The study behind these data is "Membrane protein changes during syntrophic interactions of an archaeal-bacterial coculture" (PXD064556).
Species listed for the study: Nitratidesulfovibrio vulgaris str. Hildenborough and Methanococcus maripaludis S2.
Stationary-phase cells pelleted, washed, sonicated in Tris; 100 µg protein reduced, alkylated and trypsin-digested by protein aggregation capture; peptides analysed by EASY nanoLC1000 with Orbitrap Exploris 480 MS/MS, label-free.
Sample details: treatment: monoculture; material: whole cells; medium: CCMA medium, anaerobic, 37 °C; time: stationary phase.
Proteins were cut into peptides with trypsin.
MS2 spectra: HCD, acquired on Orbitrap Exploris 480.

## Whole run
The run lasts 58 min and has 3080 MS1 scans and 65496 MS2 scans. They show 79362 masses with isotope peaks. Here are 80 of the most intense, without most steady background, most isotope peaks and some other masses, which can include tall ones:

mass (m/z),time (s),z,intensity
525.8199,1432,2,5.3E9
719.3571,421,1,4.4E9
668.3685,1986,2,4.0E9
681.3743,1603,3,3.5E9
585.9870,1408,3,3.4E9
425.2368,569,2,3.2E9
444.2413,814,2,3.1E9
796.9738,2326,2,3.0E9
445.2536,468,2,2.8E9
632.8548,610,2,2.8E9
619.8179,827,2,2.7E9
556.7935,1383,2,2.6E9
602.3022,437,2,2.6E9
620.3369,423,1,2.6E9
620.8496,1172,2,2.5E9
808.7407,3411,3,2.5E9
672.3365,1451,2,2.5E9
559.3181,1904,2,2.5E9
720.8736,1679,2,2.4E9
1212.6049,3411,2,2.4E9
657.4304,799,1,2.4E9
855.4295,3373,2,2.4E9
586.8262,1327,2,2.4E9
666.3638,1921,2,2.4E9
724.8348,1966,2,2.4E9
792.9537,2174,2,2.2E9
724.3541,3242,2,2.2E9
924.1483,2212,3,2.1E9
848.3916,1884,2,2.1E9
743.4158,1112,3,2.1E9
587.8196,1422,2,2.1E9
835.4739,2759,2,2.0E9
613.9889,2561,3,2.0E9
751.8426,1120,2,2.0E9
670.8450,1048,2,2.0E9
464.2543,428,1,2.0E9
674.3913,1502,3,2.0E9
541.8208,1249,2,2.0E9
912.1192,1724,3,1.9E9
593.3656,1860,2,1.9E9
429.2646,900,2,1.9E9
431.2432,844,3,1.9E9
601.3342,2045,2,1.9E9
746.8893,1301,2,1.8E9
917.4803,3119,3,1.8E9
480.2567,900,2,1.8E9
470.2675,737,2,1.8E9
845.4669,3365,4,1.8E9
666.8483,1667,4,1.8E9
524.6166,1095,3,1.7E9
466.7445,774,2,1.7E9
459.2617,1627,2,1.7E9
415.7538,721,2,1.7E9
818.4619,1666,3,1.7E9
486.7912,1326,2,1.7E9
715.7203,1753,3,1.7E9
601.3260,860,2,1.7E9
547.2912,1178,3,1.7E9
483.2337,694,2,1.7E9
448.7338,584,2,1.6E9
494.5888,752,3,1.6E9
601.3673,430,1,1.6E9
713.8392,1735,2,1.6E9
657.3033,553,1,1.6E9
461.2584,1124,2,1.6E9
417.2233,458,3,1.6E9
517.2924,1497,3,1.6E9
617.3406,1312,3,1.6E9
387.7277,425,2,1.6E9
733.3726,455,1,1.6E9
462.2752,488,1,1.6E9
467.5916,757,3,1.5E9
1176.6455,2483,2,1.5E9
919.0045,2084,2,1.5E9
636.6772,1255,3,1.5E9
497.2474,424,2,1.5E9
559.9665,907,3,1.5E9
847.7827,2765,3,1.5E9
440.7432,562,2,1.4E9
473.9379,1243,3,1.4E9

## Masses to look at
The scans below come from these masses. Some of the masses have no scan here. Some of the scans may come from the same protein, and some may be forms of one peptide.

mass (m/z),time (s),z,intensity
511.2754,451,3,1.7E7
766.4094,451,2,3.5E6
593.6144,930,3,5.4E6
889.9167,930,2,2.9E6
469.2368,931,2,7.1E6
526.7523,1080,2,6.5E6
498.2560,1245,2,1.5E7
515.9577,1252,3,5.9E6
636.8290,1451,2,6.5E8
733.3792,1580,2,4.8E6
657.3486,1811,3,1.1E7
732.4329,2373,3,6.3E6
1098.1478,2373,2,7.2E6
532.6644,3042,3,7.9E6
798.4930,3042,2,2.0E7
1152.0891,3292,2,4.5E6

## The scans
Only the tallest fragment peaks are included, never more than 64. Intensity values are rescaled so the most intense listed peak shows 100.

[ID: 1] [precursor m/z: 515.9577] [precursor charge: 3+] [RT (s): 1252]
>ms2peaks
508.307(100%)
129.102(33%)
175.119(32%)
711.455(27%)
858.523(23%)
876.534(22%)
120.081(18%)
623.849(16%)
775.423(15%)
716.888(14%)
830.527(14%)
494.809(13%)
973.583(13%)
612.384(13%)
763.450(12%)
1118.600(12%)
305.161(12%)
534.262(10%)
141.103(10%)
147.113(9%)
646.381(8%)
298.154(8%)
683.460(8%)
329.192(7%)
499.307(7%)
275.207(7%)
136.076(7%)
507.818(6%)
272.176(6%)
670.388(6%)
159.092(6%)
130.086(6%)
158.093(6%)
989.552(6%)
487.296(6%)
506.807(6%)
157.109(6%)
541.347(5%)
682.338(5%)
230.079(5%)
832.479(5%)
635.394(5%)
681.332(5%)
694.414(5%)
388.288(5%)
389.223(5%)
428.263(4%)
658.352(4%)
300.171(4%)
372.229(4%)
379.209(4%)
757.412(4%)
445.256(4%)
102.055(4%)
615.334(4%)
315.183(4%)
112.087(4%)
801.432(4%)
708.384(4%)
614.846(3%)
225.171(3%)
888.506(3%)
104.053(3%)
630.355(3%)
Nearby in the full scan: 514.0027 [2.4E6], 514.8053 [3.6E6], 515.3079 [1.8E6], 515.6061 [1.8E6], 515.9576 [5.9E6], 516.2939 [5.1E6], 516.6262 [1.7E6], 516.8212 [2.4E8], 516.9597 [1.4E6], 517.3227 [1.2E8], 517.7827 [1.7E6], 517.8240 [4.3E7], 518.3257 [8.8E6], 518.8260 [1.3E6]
Ranking:
- IWKETIEEEIKK (99%)
From: H+-transporting two-sector ATPase, A subunit (MMP0408, Q6M063)
Ions assigned: 102.055 immonium E, 129.102 y1-18, 130.086 y1-17, 147.113 y1, 159.092 immonium W, 272.176 a2, 275.207 y2, 300.171 b2, 315.183 y5-17^2+, 379.209 y6-18^2+, 388.288 y3, 428.263 b3, 614.846 y10-18^2+, 615.334 y10-17^2+, 623.849 y10^2+, 646.381 y5, 658.352 b5, 708.384 y11-17^2+, 716.888 y11^2+, 757.412 y6-18, 775.423 y6, 888.506 y7, 989.552 y8, 1118.600 y9
Apparently also in the isolation window: RLQTIVFR/2 at m/z 516.82, with 175.119 y1, 612.384 b5, 711.455 b6, 763.450 y6, 858.523 b7, 876.534 y7

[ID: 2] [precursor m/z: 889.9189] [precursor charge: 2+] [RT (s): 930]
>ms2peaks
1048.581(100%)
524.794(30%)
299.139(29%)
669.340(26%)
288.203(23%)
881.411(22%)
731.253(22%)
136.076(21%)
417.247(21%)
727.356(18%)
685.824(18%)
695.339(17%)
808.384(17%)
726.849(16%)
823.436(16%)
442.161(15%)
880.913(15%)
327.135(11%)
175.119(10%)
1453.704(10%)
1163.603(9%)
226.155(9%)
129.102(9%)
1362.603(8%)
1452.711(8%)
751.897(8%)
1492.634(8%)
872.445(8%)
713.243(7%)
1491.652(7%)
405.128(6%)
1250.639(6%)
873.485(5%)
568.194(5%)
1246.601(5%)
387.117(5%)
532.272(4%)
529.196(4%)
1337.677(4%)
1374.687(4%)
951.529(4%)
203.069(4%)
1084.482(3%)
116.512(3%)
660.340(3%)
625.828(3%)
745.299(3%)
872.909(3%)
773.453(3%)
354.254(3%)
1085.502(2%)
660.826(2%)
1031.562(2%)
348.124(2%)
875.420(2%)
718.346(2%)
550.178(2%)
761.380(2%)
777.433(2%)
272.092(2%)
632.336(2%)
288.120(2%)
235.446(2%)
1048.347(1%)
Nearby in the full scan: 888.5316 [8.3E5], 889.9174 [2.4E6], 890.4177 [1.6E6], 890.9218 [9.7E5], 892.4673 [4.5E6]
Ranking:
- YYDSSDPKKYDELR (99%)
From: H+-transporting two-sector ATPase, A subunit (MMP0408, Q6M063)
Ions assigned: 136.076 immonium Y, 175.119 y1, 203.069 int(DS), 226.155 int(PK), 288.203 y2, 299.139 a2, 327.135 b2, 354.254 int(PKK), 405.128 int(DSSD), 417.247 y3, 442.161 b3, 524.794 y8^2+, 529.196 b4, 532.272 y4, 625.828 y10^2+, 660.340 y11-18^2+, 660.826 y11-17^2+, 669.340 y11^2+, 695.339 y5, 713.243 b6-18, 718.346 y12-17^2+, 726.849 y12^2+, 727.356 y12^2+ isotope, 731.253 b6, 761.380 int(PKKYDE), 808.384 y13^2+, 823.436 y6, 880.913 precursor-18^2+, 881.411 precursor-17^2+, 951.529 y7, 1031.562 y8-17, 1048.581 y8, 1084.482 b9, 1163.603 y9, 1250.639 y10, 1337.677 y11, 1362.603 b11, 1452.711 y12, 1453.704 y12 isotope, 1491.652 b12

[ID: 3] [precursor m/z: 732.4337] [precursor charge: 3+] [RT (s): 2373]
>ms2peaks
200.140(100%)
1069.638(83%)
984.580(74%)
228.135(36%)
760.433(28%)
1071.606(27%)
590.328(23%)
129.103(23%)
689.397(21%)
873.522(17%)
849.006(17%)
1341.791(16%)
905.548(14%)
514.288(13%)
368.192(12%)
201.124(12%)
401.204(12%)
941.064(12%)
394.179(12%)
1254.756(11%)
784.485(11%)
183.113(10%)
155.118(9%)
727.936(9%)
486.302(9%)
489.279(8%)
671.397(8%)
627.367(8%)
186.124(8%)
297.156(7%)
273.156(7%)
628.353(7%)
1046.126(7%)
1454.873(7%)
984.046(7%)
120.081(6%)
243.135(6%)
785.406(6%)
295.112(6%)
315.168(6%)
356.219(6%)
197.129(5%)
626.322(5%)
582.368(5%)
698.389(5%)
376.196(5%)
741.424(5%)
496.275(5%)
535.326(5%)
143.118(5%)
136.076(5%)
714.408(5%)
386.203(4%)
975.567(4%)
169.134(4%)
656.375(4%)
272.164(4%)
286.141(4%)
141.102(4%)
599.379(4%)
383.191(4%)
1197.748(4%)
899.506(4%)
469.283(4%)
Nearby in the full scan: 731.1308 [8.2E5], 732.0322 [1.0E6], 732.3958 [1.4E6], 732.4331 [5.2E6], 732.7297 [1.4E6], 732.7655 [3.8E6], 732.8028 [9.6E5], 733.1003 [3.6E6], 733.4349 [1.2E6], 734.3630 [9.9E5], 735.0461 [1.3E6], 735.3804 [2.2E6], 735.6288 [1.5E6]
Ranking:
- NISAIELLSGKPVIAVTLNSR (99%)
From: H+-transporting two-sector ATPase, A subunit (MMP0408, Q6M063)
Ions assigned: 169.134 int(PV-28), 183.113 int(IS-18), 186.124 int(GK), 197.129 int(PV), 200.140 a2, 201.124 int(IS), 228.135 b2, 243.135 int(IE), 273.156 int(SGK), 297.156 b3-18, 315.168 b3, 356.219 int(IEL), 368.192 b4-18, 376.196 y3, 386.203 b4, 401.204 int(SAIE), 489.279 y4, 535.326 y10^2+, 590.328 y5, 599.379 y11^2+, 671.397 y13^2+, 689.397 y6, 727.936 y14^2+, 741.424 b7, 760.433 y7, 784.485 y15^2+, 849.006 y16^2+, 873.522 y8, 905.548 y17^2+, 941.064 y18^2+, 975.567 y19-18^2+, 984.580 y19^2+, 1069.638 y10, 1197.748 y11, 1254.756 y12, 1341.791 y13, 1454.873 y14

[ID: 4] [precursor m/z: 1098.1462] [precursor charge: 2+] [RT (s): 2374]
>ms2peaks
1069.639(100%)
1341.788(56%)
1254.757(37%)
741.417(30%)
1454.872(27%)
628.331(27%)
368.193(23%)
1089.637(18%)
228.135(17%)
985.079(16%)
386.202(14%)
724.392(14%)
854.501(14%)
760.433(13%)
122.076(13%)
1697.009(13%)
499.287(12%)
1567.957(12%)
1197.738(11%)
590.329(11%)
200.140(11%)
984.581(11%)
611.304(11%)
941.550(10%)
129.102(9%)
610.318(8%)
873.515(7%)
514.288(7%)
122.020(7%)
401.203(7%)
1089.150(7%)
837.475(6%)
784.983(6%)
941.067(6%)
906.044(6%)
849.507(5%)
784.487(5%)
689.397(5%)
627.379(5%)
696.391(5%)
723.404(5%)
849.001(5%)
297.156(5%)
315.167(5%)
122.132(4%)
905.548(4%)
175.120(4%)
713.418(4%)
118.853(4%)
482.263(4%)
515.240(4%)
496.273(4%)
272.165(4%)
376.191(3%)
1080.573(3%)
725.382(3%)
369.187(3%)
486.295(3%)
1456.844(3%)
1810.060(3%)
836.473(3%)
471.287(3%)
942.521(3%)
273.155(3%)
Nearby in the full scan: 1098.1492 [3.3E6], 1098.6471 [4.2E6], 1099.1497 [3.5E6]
Same neutral mass as scan 3, at another charge and at about the same time. Recurring here: that scan's y12, y13, y14, y15^2+, y16^2+, y17^2+, y18^2+ and y19^2+.
Ranking:
- NISAIELLSGKPVIAVTLNSR (99%)
From: H+-transporting two-sector ATPase, A subunit (MMP0408, Q6M063)
Ions assigned: 175.120 y1, 200.140 a2, 228.135 b2, 273.155 int(SGK), 297.156 b3-18, 315.167 b3, 368.193 b4-18, 376.191 y3, 386.202 b4, 401.203 int(SAIE), 482.263 b5-17, 499.287 b5, 590.329 y5, 610.318 b6-18, 611.304 b6-17, 628.331 b6, 689.397 y6, 713.418 a7, 723.404 b7-18, 724.392 b7-17, 741.417 b7, 760.433 y7, 784.487 y15^2+, 784.983 y15^2+ isotope, 837.475 b8-17, 849.001 y16^2+, 849.507 y16^2+ isotope, 854.501 b8, 873.515 y8, 905.548 y17^2+, 906.044 y17^2+ isotope, 941.067 y18^2+, 984.581 y19^2+, 985.079 y19^2+ isotope, 1069.639 y10, 1089.637 precursor-17^2+, 1197.738 y11, 1254.757 y12, 1341.788 y13, 1454.872 y14, 1567.957 y15, 1697.009 y16

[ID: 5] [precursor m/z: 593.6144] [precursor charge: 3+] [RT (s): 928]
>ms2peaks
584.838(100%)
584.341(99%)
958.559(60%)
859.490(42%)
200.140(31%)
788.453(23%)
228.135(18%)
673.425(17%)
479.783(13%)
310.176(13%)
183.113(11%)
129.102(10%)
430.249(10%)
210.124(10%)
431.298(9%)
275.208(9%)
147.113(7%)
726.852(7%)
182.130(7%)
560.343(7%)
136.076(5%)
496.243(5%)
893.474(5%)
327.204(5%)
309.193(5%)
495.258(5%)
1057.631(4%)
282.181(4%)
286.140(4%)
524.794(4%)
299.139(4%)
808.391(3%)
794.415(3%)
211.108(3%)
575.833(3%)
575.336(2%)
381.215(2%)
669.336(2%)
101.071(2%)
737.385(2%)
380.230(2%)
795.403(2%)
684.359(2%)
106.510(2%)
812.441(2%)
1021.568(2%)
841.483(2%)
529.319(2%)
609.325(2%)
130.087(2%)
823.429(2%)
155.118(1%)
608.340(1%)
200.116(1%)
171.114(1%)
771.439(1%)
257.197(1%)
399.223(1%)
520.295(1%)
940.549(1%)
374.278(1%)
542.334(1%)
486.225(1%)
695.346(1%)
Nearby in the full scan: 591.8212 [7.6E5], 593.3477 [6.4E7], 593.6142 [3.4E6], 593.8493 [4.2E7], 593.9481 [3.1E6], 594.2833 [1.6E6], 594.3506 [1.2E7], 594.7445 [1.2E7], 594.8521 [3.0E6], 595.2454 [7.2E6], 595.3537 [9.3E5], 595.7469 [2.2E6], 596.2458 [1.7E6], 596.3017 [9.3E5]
The same neutral mass as scan 2, at another charge and at about the same time. Recurring here: that scan's y5, y6, y8^2+, y11^2+, y12^2+ and y13^2+.
Ranking:
- YYDSSDPKKYDELR (90%)
From: H+-transporting two-sector ATPase, A subunit (MMP0408, Q6M063)
Ions assigned: 136.076 immonium Y, 299.139 a2, 524.794 y8^2+, 669.336 y11^2+, 695.346 y5, 726.852 y12^2+, 808.391 y13^2+, 823.429 y6
Apparently also in the isolation window: QVVADLEGVKK/2 at m/z 593.35, with 147.113 y1, 228.135 b2, 275.208 y2, 327.204 b3, 374.278 y3, 431.298 y4, 560.343 y5, 673.425 y6, 788.453 y7, 859.490 y8, 958.559 y9, 1057.631 y10

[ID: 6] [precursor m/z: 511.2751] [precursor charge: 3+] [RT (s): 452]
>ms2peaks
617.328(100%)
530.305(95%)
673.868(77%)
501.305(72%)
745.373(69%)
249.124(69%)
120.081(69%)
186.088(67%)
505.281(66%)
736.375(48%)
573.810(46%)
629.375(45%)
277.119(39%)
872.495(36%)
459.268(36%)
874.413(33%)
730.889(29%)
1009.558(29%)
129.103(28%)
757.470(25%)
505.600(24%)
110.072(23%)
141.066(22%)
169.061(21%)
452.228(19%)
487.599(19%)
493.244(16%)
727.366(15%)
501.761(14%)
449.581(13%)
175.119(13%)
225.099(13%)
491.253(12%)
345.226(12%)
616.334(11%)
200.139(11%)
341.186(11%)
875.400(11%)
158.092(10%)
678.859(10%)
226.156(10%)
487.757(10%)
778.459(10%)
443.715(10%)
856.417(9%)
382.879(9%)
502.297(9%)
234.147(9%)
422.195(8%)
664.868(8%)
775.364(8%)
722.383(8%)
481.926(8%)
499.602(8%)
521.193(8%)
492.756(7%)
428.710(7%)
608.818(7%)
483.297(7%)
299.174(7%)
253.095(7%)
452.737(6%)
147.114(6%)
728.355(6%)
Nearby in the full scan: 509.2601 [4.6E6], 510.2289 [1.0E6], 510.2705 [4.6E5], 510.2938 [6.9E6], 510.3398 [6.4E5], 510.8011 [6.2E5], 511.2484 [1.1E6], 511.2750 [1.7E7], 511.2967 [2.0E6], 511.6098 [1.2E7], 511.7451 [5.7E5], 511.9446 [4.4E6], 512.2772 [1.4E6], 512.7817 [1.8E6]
Ranking:
- ANLSHHDKVANGIR (99%)
From: H+-transporting two-sector ATPase, A subunit (MMP0408, Q6M063)
Ions assigned: 110.072 immonium H, 158.092 a2, 169.061 b2-17, 175.119 y1, 186.088 b2, 225.099 int(SH), 253.095 int(HD), 299.174 b3, 345.226 y3, 443.715 b8-17^2+, 449.581 y12^3+, 452.228 b8^2+, 459.268 y4, 487.599 y13^3+, 492.756 b9-18^2+, 493.244 b9-17^2+, 501.761 b9^2+, 505.281 y9^2+, 505.600 precursor-17^3+, 530.305 y5, 573.810 y10^2+, 608.818 y11-17^2+, 617.328 y11^2+, 629.375 y6, 664.868 y12-18^2+, 673.868 y12^2+, 722.383 y13-17^2+, 730.889 y13^2+, 757.470 y7, 872.495 y8, 1009.558 y9
Apparently also in the isolation window: FEEDPKEK/2 at m/z 511.25, with 147.114 y1, 277.119 b2, 501.305 y4, 521.193 b4, 616.334 y5, 745.373 y6, 874.413 y7

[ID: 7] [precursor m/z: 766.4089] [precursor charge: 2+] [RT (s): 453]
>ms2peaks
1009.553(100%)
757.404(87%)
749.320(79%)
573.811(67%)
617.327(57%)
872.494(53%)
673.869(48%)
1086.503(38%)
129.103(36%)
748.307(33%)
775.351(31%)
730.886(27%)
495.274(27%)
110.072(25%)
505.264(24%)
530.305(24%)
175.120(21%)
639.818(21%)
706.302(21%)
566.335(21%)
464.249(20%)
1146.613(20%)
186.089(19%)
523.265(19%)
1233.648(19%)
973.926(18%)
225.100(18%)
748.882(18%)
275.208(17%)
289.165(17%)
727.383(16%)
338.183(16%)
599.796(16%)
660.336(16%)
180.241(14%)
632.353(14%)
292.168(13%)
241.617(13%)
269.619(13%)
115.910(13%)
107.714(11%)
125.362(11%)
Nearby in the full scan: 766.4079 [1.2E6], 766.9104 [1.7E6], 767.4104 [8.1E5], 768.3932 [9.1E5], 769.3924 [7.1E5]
Same neutral mass as scan 6, at another charge and at about the same time. Recurring here: that scan's y1, y5, y8, y9, y10^2+, y11^2+, y12^2+ and y13^2+.
Ranking:
- ANLSHHDKVANGIR (99%)
From: H+-transporting two-sector ATPase, A subunit (MMP0408, Q6M063)
Ions assigned: 110.072 immonium H, 175.120 y1, 186.089 b2, 225.100 int(SH), 338.183 int(LSH), 523.265 b5, 530.305 y5, 573.811 y10^2+, 617.327 y11^2+, 673.869 y12^2+, 730.886 y13^2+, 757.404 precursor-18^2+, 775.351 b7, 872.494 y8, 1009.553 y9, 1146.613 y10, 1233.648 y11

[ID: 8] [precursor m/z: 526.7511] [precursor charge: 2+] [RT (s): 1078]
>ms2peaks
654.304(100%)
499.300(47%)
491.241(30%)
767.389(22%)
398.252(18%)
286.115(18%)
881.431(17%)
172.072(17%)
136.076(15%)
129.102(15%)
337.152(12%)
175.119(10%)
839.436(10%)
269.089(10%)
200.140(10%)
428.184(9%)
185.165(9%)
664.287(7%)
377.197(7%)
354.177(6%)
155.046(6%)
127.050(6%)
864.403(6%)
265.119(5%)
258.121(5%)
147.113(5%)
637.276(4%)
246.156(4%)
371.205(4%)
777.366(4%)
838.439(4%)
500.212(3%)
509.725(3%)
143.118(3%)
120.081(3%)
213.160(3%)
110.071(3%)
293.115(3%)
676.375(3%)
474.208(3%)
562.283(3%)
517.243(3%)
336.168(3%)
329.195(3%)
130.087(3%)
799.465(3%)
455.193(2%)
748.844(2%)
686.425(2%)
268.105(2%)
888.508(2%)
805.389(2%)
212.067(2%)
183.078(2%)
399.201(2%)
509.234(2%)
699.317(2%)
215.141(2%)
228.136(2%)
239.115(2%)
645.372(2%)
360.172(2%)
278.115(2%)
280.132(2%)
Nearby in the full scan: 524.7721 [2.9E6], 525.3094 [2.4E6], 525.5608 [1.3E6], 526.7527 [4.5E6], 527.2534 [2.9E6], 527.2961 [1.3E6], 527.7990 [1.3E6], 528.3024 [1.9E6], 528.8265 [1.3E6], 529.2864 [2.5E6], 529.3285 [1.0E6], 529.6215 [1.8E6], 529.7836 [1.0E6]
Ranking:
- GNNIYNMAR (99%)
From: H+-transporting two-sector ATPase, A subunit (MMP0408, Q6M063)
Ions assigned: 136.076 immonium Y, 155.046 b2-17, 172.072 b2, 175.119 y1, 200.140 int(NI-28), 228.136 int(NI), 246.156 y2, 258.121 a3, 268.105 b3-18, 269.089 b3-17, 278.115 int(YN), 286.115 b3, 360.172 y3-17, 371.205 a4, 377.197 y3, 399.201 b4, 491.241 y4, 637.276 y5-17, 654.304 y5, 767.389 y6, 864.403 y7-17, 881.431 y7

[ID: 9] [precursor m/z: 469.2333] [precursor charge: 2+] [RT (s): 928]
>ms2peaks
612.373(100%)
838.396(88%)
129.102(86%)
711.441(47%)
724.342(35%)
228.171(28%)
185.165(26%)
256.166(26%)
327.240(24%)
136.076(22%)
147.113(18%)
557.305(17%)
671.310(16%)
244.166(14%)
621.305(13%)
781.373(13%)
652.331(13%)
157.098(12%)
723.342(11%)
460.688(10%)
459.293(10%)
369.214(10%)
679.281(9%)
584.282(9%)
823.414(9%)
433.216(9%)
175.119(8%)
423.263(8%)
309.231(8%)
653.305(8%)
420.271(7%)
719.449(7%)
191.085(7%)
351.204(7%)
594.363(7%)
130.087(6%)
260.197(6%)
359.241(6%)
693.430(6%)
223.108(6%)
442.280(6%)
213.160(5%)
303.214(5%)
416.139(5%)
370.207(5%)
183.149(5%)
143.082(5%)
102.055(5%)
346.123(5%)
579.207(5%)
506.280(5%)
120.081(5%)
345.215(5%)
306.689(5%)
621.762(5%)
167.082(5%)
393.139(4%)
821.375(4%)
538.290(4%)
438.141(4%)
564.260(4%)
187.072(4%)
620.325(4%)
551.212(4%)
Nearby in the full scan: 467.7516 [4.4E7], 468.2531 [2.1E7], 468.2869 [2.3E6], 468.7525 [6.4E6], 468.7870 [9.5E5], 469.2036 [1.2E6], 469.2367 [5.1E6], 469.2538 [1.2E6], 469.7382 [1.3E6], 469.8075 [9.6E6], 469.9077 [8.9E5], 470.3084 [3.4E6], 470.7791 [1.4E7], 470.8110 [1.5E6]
Ranking:
- VGENDYLK (90%)
From: H+-transporting two-sector ATPase, A subunit (MMP0408, Q6M063)
Ions assigned: 102.055 immonium E, 129.102 a2, 130.087 y1-17, 136.076 immonium Y, 147.113 y1, 157.098 b2, 260.197 y2, 393.139 int(NDY), 416.139 int(GEND), 423.263 y3, 538.290 y4, 652.331 y5, 781.373 y6, 821.375 y7-17, 838.396 y7
Apparently also in the isolation window: VKVPGLTPK/2 at m/z 469.81, with 228.171 b2, 244.166 y2, 327.240 b3, 345.215 y3, 612.373 y6, 711.441 y7

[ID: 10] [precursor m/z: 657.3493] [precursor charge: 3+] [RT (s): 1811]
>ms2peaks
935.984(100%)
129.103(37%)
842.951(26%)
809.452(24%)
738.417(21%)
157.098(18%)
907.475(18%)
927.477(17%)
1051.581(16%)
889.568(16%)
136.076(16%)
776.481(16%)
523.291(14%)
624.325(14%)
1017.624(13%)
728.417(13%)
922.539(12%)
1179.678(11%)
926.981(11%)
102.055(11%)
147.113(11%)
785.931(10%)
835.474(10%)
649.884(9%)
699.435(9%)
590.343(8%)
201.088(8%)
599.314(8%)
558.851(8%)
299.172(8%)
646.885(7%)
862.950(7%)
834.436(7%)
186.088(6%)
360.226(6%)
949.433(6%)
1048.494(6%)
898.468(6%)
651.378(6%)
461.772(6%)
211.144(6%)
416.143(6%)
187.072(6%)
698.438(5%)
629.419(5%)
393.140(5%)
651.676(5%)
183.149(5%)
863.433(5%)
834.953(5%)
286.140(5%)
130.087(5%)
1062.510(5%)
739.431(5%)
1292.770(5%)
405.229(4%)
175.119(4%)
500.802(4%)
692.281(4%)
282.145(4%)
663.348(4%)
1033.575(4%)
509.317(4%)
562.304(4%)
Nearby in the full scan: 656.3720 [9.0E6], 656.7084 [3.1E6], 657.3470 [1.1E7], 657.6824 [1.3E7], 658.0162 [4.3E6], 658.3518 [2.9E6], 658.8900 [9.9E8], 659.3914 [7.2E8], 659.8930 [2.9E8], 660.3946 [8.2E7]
Against scan 9, the neutral mass is about 1032.57 Da heavier. Shared peaks include scan 9's b2 and y1. Shifted by that mass: scan 9's y2 to 1292.770 (y11 here).
Ranking:
- VGENDYLKELASKYNVK (99%)
From: H+-transporting two-sector ATPase, A subunit (MMP0408, Q6M063)
Ions assigned: 102.055 immonium E, 129.103 a2, 130.087 y1-17, 136.076 immonium Y, 147.113 y1, 157.098 b2, 187.072 int(GE), 286.140 b3, 360.226 y3, 393.140 int(NDY), 405.229 y7^2+, 416.143 int(GEND), 461.772 y8^2+, 523.291 y4, 562.304 y14^3+, 590.343 y10^2+, 624.325 y16^3+, 646.885 y11^2+, 651.378 y5, 651.676 precursor-17^3+, 728.417 y12^2+, 738.417 y6, 785.931 y13^2+, 809.452 y7, 834.436 y14-17^2+, 842.951 y14^2+, 898.468 y15-18^2+, 907.475 y15^2+, 922.539 y8, 926.981 y16-18^2+, 927.477 y16-17^2+, 935.984 y16^2+, 1033.575 y9-18, 1048.494 b9, 1051.581 y9, 1179.678 y10, 1292.770 y11

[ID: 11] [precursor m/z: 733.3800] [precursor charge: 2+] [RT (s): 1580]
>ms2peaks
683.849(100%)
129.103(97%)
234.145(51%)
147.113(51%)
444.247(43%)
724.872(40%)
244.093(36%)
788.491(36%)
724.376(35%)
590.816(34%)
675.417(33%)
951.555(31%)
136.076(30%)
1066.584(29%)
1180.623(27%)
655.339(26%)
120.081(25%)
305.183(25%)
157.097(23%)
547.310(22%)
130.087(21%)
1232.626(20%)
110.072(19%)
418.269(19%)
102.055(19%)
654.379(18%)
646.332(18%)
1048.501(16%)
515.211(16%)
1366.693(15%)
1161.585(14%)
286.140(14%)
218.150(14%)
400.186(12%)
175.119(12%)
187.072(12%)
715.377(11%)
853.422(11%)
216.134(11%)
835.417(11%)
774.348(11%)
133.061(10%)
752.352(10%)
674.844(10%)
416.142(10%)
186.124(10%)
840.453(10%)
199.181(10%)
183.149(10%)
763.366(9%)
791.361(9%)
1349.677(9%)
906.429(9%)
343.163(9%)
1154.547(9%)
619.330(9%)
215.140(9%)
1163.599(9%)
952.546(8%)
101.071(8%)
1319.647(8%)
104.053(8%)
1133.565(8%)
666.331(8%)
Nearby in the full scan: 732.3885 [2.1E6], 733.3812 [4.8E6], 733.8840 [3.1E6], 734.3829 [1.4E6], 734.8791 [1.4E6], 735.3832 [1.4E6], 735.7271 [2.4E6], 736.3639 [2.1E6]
Against scan 10, this peptide measures about 504.28 Da lighter. Recurring here: scan 10's b2, b3, b9 and y1. Shifted by that mass, divided by the ion's charge: scan 10's y8 to 418.269 (y4 here), y9 to 547.310 (y5 here), y11 to 788.491 (y7 here), y14^2+ to 590.816 (y10^2+ here), y15^2+ to 655.339 (y11^2+ here).
Ranking:
- VGENDYLKELASK (99%)
From: H+-transporting two-sector ATPase, A subunit (MMP0408, Q6M063)
Ions assigned: 102.055 immonium E, 129.103 a2, 130.087 y1-17, 136.076 immonium Y, 147.113 y1, 157.097 b2, 187.072 int(GE), 216.134 y2-18, 234.145 y2, 244.093 int(EN), 286.140 b3, 305.183 y3, 400.186 b4, 416.142 int(GEND), 418.269 y4, 515.211 b5, 547.310 y5, 590.816 y10^2+, 646.332 y11-18^2+, 655.339 y11^2+, 674.844 y12-18^2+, 683.849 y12^2+, 724.376 precursor-18^2+, 724.872 precursor-17^2+, 763.366 a7, 788.491 y7, 791.361 b7, 951.555 y8, 1048.501 b9, 1066.584 y9, 1161.585 b10, 1163.599 y10-17, 1180.623 y10, 1232.626 b11, 1319.647 b12, 1349.677 y12-17, 1366.693 y12

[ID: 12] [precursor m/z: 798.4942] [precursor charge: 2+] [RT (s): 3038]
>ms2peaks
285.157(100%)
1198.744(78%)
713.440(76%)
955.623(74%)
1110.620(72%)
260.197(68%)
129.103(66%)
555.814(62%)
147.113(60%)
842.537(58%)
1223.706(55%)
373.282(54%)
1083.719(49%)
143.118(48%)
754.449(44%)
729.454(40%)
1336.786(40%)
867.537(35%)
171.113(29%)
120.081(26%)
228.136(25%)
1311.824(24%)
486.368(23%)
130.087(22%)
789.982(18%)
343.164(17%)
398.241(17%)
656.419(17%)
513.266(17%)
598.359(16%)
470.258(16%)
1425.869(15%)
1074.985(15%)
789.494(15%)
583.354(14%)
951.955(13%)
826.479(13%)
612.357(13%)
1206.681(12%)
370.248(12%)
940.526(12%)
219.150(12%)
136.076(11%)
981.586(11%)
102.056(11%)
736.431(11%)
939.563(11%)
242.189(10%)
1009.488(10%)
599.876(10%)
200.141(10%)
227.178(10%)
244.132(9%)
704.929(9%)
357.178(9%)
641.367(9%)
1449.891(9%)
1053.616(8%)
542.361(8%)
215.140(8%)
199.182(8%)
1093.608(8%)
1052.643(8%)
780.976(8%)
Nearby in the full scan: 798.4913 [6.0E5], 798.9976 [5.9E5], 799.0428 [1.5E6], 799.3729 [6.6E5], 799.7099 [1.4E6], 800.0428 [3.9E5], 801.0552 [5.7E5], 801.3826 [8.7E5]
Ranking:
- GINLDKLINEILLK (99%)
From: H+-transporting two-sector ATPase, A subunit (MMP0408, Q6M063)
Ions assigned: 102.056 immonium E, 129.103 y1-18, 130.087 y1-17, 143.118 a2, 147.113 y1, 171.113 b2, 199.182 int(LI-28), 200.141 int(IN-28), 227.178 int(LI), 228.136 int(IN), 242.189 y2-18, 244.132 int(DK), 260.197 y2, 285.157 b3, 343.164 int(NLD), 357.178 int(INE), 370.248 a4, 373.282 y3, 398.241 b4, 486.368 y4, 513.266 b5, 542.361 y9^2+, 555.814 b10^2+, 599.876 y10^2+, 612.357 b11^2+, 641.367 b6, 656.419 y11^2+, 704.929 y12-17^2+, 713.440 y12^2+, 729.454 y6, 736.431 b7-18, 754.449 b7, 789.494 precursor-18^2+, 789.982 precursor-17^2+, 842.537 y7, 867.537 b8, 955.623 y8, 981.586 b9, 1083.719 y9, 1110.620 b10, 1198.744 y10, 1206.681 b11-17, 1223.706 b11, 1311.824 y11, 1336.786 b12, 1425.869 y12

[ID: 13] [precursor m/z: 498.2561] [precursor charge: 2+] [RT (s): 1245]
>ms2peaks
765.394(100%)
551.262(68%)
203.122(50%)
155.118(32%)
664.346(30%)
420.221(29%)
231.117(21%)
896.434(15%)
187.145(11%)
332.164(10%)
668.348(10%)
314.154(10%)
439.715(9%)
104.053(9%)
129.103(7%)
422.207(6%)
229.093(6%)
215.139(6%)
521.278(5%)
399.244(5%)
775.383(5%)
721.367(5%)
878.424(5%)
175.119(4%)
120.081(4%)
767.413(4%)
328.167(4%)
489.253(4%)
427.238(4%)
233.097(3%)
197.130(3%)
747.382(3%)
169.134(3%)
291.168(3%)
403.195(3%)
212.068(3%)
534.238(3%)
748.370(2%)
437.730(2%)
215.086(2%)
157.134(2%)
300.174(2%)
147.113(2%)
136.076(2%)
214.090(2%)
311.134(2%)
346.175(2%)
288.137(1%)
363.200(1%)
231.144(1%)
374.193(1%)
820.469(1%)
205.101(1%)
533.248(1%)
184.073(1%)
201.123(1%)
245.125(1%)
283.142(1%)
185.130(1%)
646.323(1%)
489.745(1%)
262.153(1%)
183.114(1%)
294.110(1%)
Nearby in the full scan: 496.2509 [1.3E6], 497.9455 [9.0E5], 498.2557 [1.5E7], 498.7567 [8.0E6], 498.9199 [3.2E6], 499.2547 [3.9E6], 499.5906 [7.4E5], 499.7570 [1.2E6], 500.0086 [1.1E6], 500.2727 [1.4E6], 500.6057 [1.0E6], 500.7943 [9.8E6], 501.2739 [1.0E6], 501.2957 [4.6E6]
Ranking:
- VMTIMGTSR (99%)
From: H+-transporting two-sector ATPase, A subunit (MMP0408, Q6M063)
Ions assigned: 104.053 immonium M, 175.119 y1, 187.145 int(TI-28), 197.130 int(TI-18), 203.122 a2, 205.101 int(MT-28), 215.086 int(MT-18), 215.139 int(TI), 231.117 b2, 233.097 int(MT), 245.125 y2-17, 262.153 y2, 314.154 b3-18, 332.164 b3, 346.175 y3-17, 363.200 y3, 374.193 y7-18^2+, 403.195 y4-17, 420.221 y4, 427.238 b4-18, 439.715 y8-18^2+, 489.253 precursor-18^2+, 489.745 precursor-17^2+, 533.248 y5-18, 534.238 y5-17, 551.262 y5, 664.346 y6, 747.382 y7-18, 748.370 y7-17, 765.394 y7, 878.424 y8-18, 896.434 y8

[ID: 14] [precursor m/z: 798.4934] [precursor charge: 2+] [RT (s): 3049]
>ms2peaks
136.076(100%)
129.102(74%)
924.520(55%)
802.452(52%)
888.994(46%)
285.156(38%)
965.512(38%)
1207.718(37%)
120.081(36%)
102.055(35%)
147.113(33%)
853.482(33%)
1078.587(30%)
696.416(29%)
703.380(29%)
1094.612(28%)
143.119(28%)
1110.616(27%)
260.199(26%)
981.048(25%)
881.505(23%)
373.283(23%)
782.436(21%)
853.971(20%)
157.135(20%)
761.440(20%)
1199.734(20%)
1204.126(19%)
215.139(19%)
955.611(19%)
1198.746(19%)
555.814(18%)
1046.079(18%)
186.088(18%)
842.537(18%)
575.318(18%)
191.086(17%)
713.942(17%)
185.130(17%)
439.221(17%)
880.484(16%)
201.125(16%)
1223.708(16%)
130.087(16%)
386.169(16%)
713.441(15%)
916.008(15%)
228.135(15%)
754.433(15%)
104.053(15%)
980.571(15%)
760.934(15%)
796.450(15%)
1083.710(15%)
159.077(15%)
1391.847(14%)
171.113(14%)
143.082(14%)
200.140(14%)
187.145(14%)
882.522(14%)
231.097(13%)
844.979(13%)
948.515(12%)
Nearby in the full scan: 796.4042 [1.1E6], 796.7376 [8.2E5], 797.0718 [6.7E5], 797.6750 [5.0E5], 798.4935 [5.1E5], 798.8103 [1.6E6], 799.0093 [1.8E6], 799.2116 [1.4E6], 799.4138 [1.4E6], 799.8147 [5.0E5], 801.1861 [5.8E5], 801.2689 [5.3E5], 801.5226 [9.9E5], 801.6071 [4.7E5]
The same precursor as scan 12 and at about the same time. The peaks in common include that scan's y1, y2, y3, y7, y8, y9, y10 and y12^2+.
Ranking:
- GINLDKLINEILLK (99%)
From: H+-transporting two-sector ATPase, A subunit (MMP0408, Q6M063)
Ions assigned: 102.055 immonium E, 129.102 y1-18, 130.087 y1-17, 143.119 a2, 147.113 y1, 171.113 b2, 260.199 y2, 285.156 b3, 373.283 y3, 555.814 b10^2+, 713.441 y12^2+, 713.942 y12^2+ isotope, 842.537 y7, 955.611 y8, 1083.710 y9, 1110.616 b10, 1198.746 y10, 1223.708 b11
Apparently also in the isolation window: DKALFQVYIGTESMSDDELAANAEAILNVVSKKYEK/5 at m/z 798.81, with 439.221 y3, 575.318 b5, 703.380 b6, 802.452 b7, 965.512 b8

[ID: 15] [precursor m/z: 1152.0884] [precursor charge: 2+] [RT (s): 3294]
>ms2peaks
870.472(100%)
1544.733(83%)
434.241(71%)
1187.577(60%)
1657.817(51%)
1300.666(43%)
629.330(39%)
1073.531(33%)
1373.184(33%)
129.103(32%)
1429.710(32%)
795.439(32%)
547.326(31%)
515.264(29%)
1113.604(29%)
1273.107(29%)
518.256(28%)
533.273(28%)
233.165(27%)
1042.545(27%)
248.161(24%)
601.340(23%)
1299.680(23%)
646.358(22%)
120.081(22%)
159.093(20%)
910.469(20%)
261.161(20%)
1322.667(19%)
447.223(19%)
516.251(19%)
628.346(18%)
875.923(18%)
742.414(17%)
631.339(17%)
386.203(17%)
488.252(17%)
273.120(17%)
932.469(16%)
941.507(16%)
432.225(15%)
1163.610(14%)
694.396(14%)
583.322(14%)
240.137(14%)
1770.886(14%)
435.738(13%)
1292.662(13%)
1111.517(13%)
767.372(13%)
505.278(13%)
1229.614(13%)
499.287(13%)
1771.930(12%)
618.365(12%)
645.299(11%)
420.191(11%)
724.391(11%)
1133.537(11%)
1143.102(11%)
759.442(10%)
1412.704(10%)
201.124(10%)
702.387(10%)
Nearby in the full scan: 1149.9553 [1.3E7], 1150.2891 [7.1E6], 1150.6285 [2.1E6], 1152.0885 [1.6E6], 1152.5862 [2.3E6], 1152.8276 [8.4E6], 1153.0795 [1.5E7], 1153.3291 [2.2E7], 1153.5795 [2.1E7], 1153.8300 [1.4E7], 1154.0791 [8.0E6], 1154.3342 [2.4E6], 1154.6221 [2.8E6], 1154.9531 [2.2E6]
Ranking:
- LFGNTLIDELNYDTFIWTK (99%)
From: H+-transporting two-sector ATPase, A subunit (MMP0408, Q6M063)
Ions assigned: 120.081 immonium F, 129.103 y1-18, 159.093 immonium W, 233.165 a2, 248.161 y2, 261.161 b2, 273.120 int(GNT), 386.203 int(GNTL), 420.191 int(FGNT), 432.225 b4, 434.241 y3, 505.278 a5, 515.264 b5-18, 516.251 b5-17, 533.273 b5, 547.326 y4, 618.365 a6, 628.346 b6-18, 629.330 b6-17, 646.358 b6, 694.396 y5, 742.414 b7-17, 759.442 b7, 795.439 y6, 910.469 y7, 1073.531 y8, 1187.577 y9, 1300.666 y10, 1429.710 y11, 1544.733 y12, 1657.817 y13, 1770.886 y14

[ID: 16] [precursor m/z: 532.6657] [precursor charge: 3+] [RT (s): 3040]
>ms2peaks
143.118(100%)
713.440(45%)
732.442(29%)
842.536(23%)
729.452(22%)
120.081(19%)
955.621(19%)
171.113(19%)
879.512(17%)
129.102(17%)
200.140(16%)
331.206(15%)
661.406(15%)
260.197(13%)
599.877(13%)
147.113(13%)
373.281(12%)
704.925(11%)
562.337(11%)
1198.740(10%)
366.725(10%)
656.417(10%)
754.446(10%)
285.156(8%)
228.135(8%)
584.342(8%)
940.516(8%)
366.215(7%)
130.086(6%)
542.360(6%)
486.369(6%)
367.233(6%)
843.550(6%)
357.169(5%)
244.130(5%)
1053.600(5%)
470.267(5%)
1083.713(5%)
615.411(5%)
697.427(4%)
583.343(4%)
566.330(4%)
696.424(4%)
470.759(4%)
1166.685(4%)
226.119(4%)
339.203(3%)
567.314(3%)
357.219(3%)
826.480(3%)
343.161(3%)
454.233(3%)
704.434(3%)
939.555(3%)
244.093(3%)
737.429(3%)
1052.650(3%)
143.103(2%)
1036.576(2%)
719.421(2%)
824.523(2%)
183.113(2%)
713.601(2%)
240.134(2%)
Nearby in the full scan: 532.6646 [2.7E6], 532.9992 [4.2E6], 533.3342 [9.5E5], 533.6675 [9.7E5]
The same neutral mass as scan 12, in a different charge state and at about the same time. The peaks in common include that scan's y7, y8, y9, y9^2+, y10, y10^2+, y11^2+ and y12^2+.
Ranking:
- GINLDKLINEILLK (99%)
From: H+-transporting two-sector ATPase, A subunit (MMP0408, Q6M063)
Ions assigned: 129.102 y1-18, 130.086 y1-17, 143.118 a2, 147.113 y1, 171.113 b2, 200.140 int(IN-28), 228.135 int(IN), 244.093 int(NE), 244.130 int(DK), 260.197 y2, 285.156 b3, 343.161 int(NLD), 373.281 y3, 486.369 y4, 542.360 y9^2+, 599.877 y10^2+, 615.411 y5, 656.417 y11^2+, 704.434 y12-18^2+, 704.925 y12-17^2+, 713.440 y12^2+, 729.452 y6, 754.446 b7, 824.523 y7-18, 842.536 y7, 955.621 y8, 1083.713 y9, 1198.740 y10

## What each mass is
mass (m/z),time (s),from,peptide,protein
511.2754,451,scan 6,ANLSHHDKVANGIR,"H+-transporting two-sector ATPase, A subunit (Q6M063)"
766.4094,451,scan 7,ANLSHHDKVANGIR,"H+-transporting two-sector ATPase, A subunit (Q6M063)"
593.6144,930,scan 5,YYDSSDPKKYDELR,"H+-transporting two-sector ATPase, A subunit (Q6M063)"
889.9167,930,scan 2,YYDSSDPKKYDELR,"H+-transporting two-sector ATPase, A subunit (Q6M063)"
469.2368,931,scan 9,VGENDYLK,"H+-transporting two-sector ATPase, A subunit (Q6M063)"
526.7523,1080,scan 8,GNNIYNMAR,"H+-transporting two-sector ATPase, A subunit (Q6M063)"
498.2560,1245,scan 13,VMTIMGTSR,"H+-transporting two-sector ATPase, A subunit (Q6M063)"
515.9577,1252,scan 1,IWKETIEEEIKK,"H+-transporting two-sector ATPase, A subunit (Q6M063)"
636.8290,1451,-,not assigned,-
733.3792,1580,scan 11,VGENDYLKELASK,"H+-transporting two-sector ATPase, A subunit (Q6M063)"
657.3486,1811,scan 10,VGENDYLKELASKYNVK,"H+-transporting two-sector ATPase, A subunit (Q6M063)"
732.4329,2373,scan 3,NISAIELLSGKPVIAVTLNSR,"H+-transporting two-sector ATPase, A subunit (Q6M063)"
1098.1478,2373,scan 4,NISAIELLSGKPVIAVTLNSR,"H+-transporting two-sector ATPase, A subunit (Q6M063)"
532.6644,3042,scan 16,GINLDKLINEILLK,"H+-transporting two-sector ATPase, A subunit (Q6M063)"
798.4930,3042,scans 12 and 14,GINLDKLINEILLK,"H+-transporting two-sector ATPase, A subunit (Q6M063)"
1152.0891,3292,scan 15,LFGNTLIDELNYDTFIWTK,"H+-transporting two-sector ATPase, A subunit (Q6M063)"

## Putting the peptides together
- Scans 1, 2, 3, 4, 5, 6, 7, 8, 9, 10, 11, 12, 13, 14, 15 and 16: 11 peptides of H+-transporting two-sector ATPase, A subunit (MMP0408, Q6M063). These scans cover residues 4-36, 46-66, 70-100, 114-122, 242-262 and 290-303 of its 306 residues.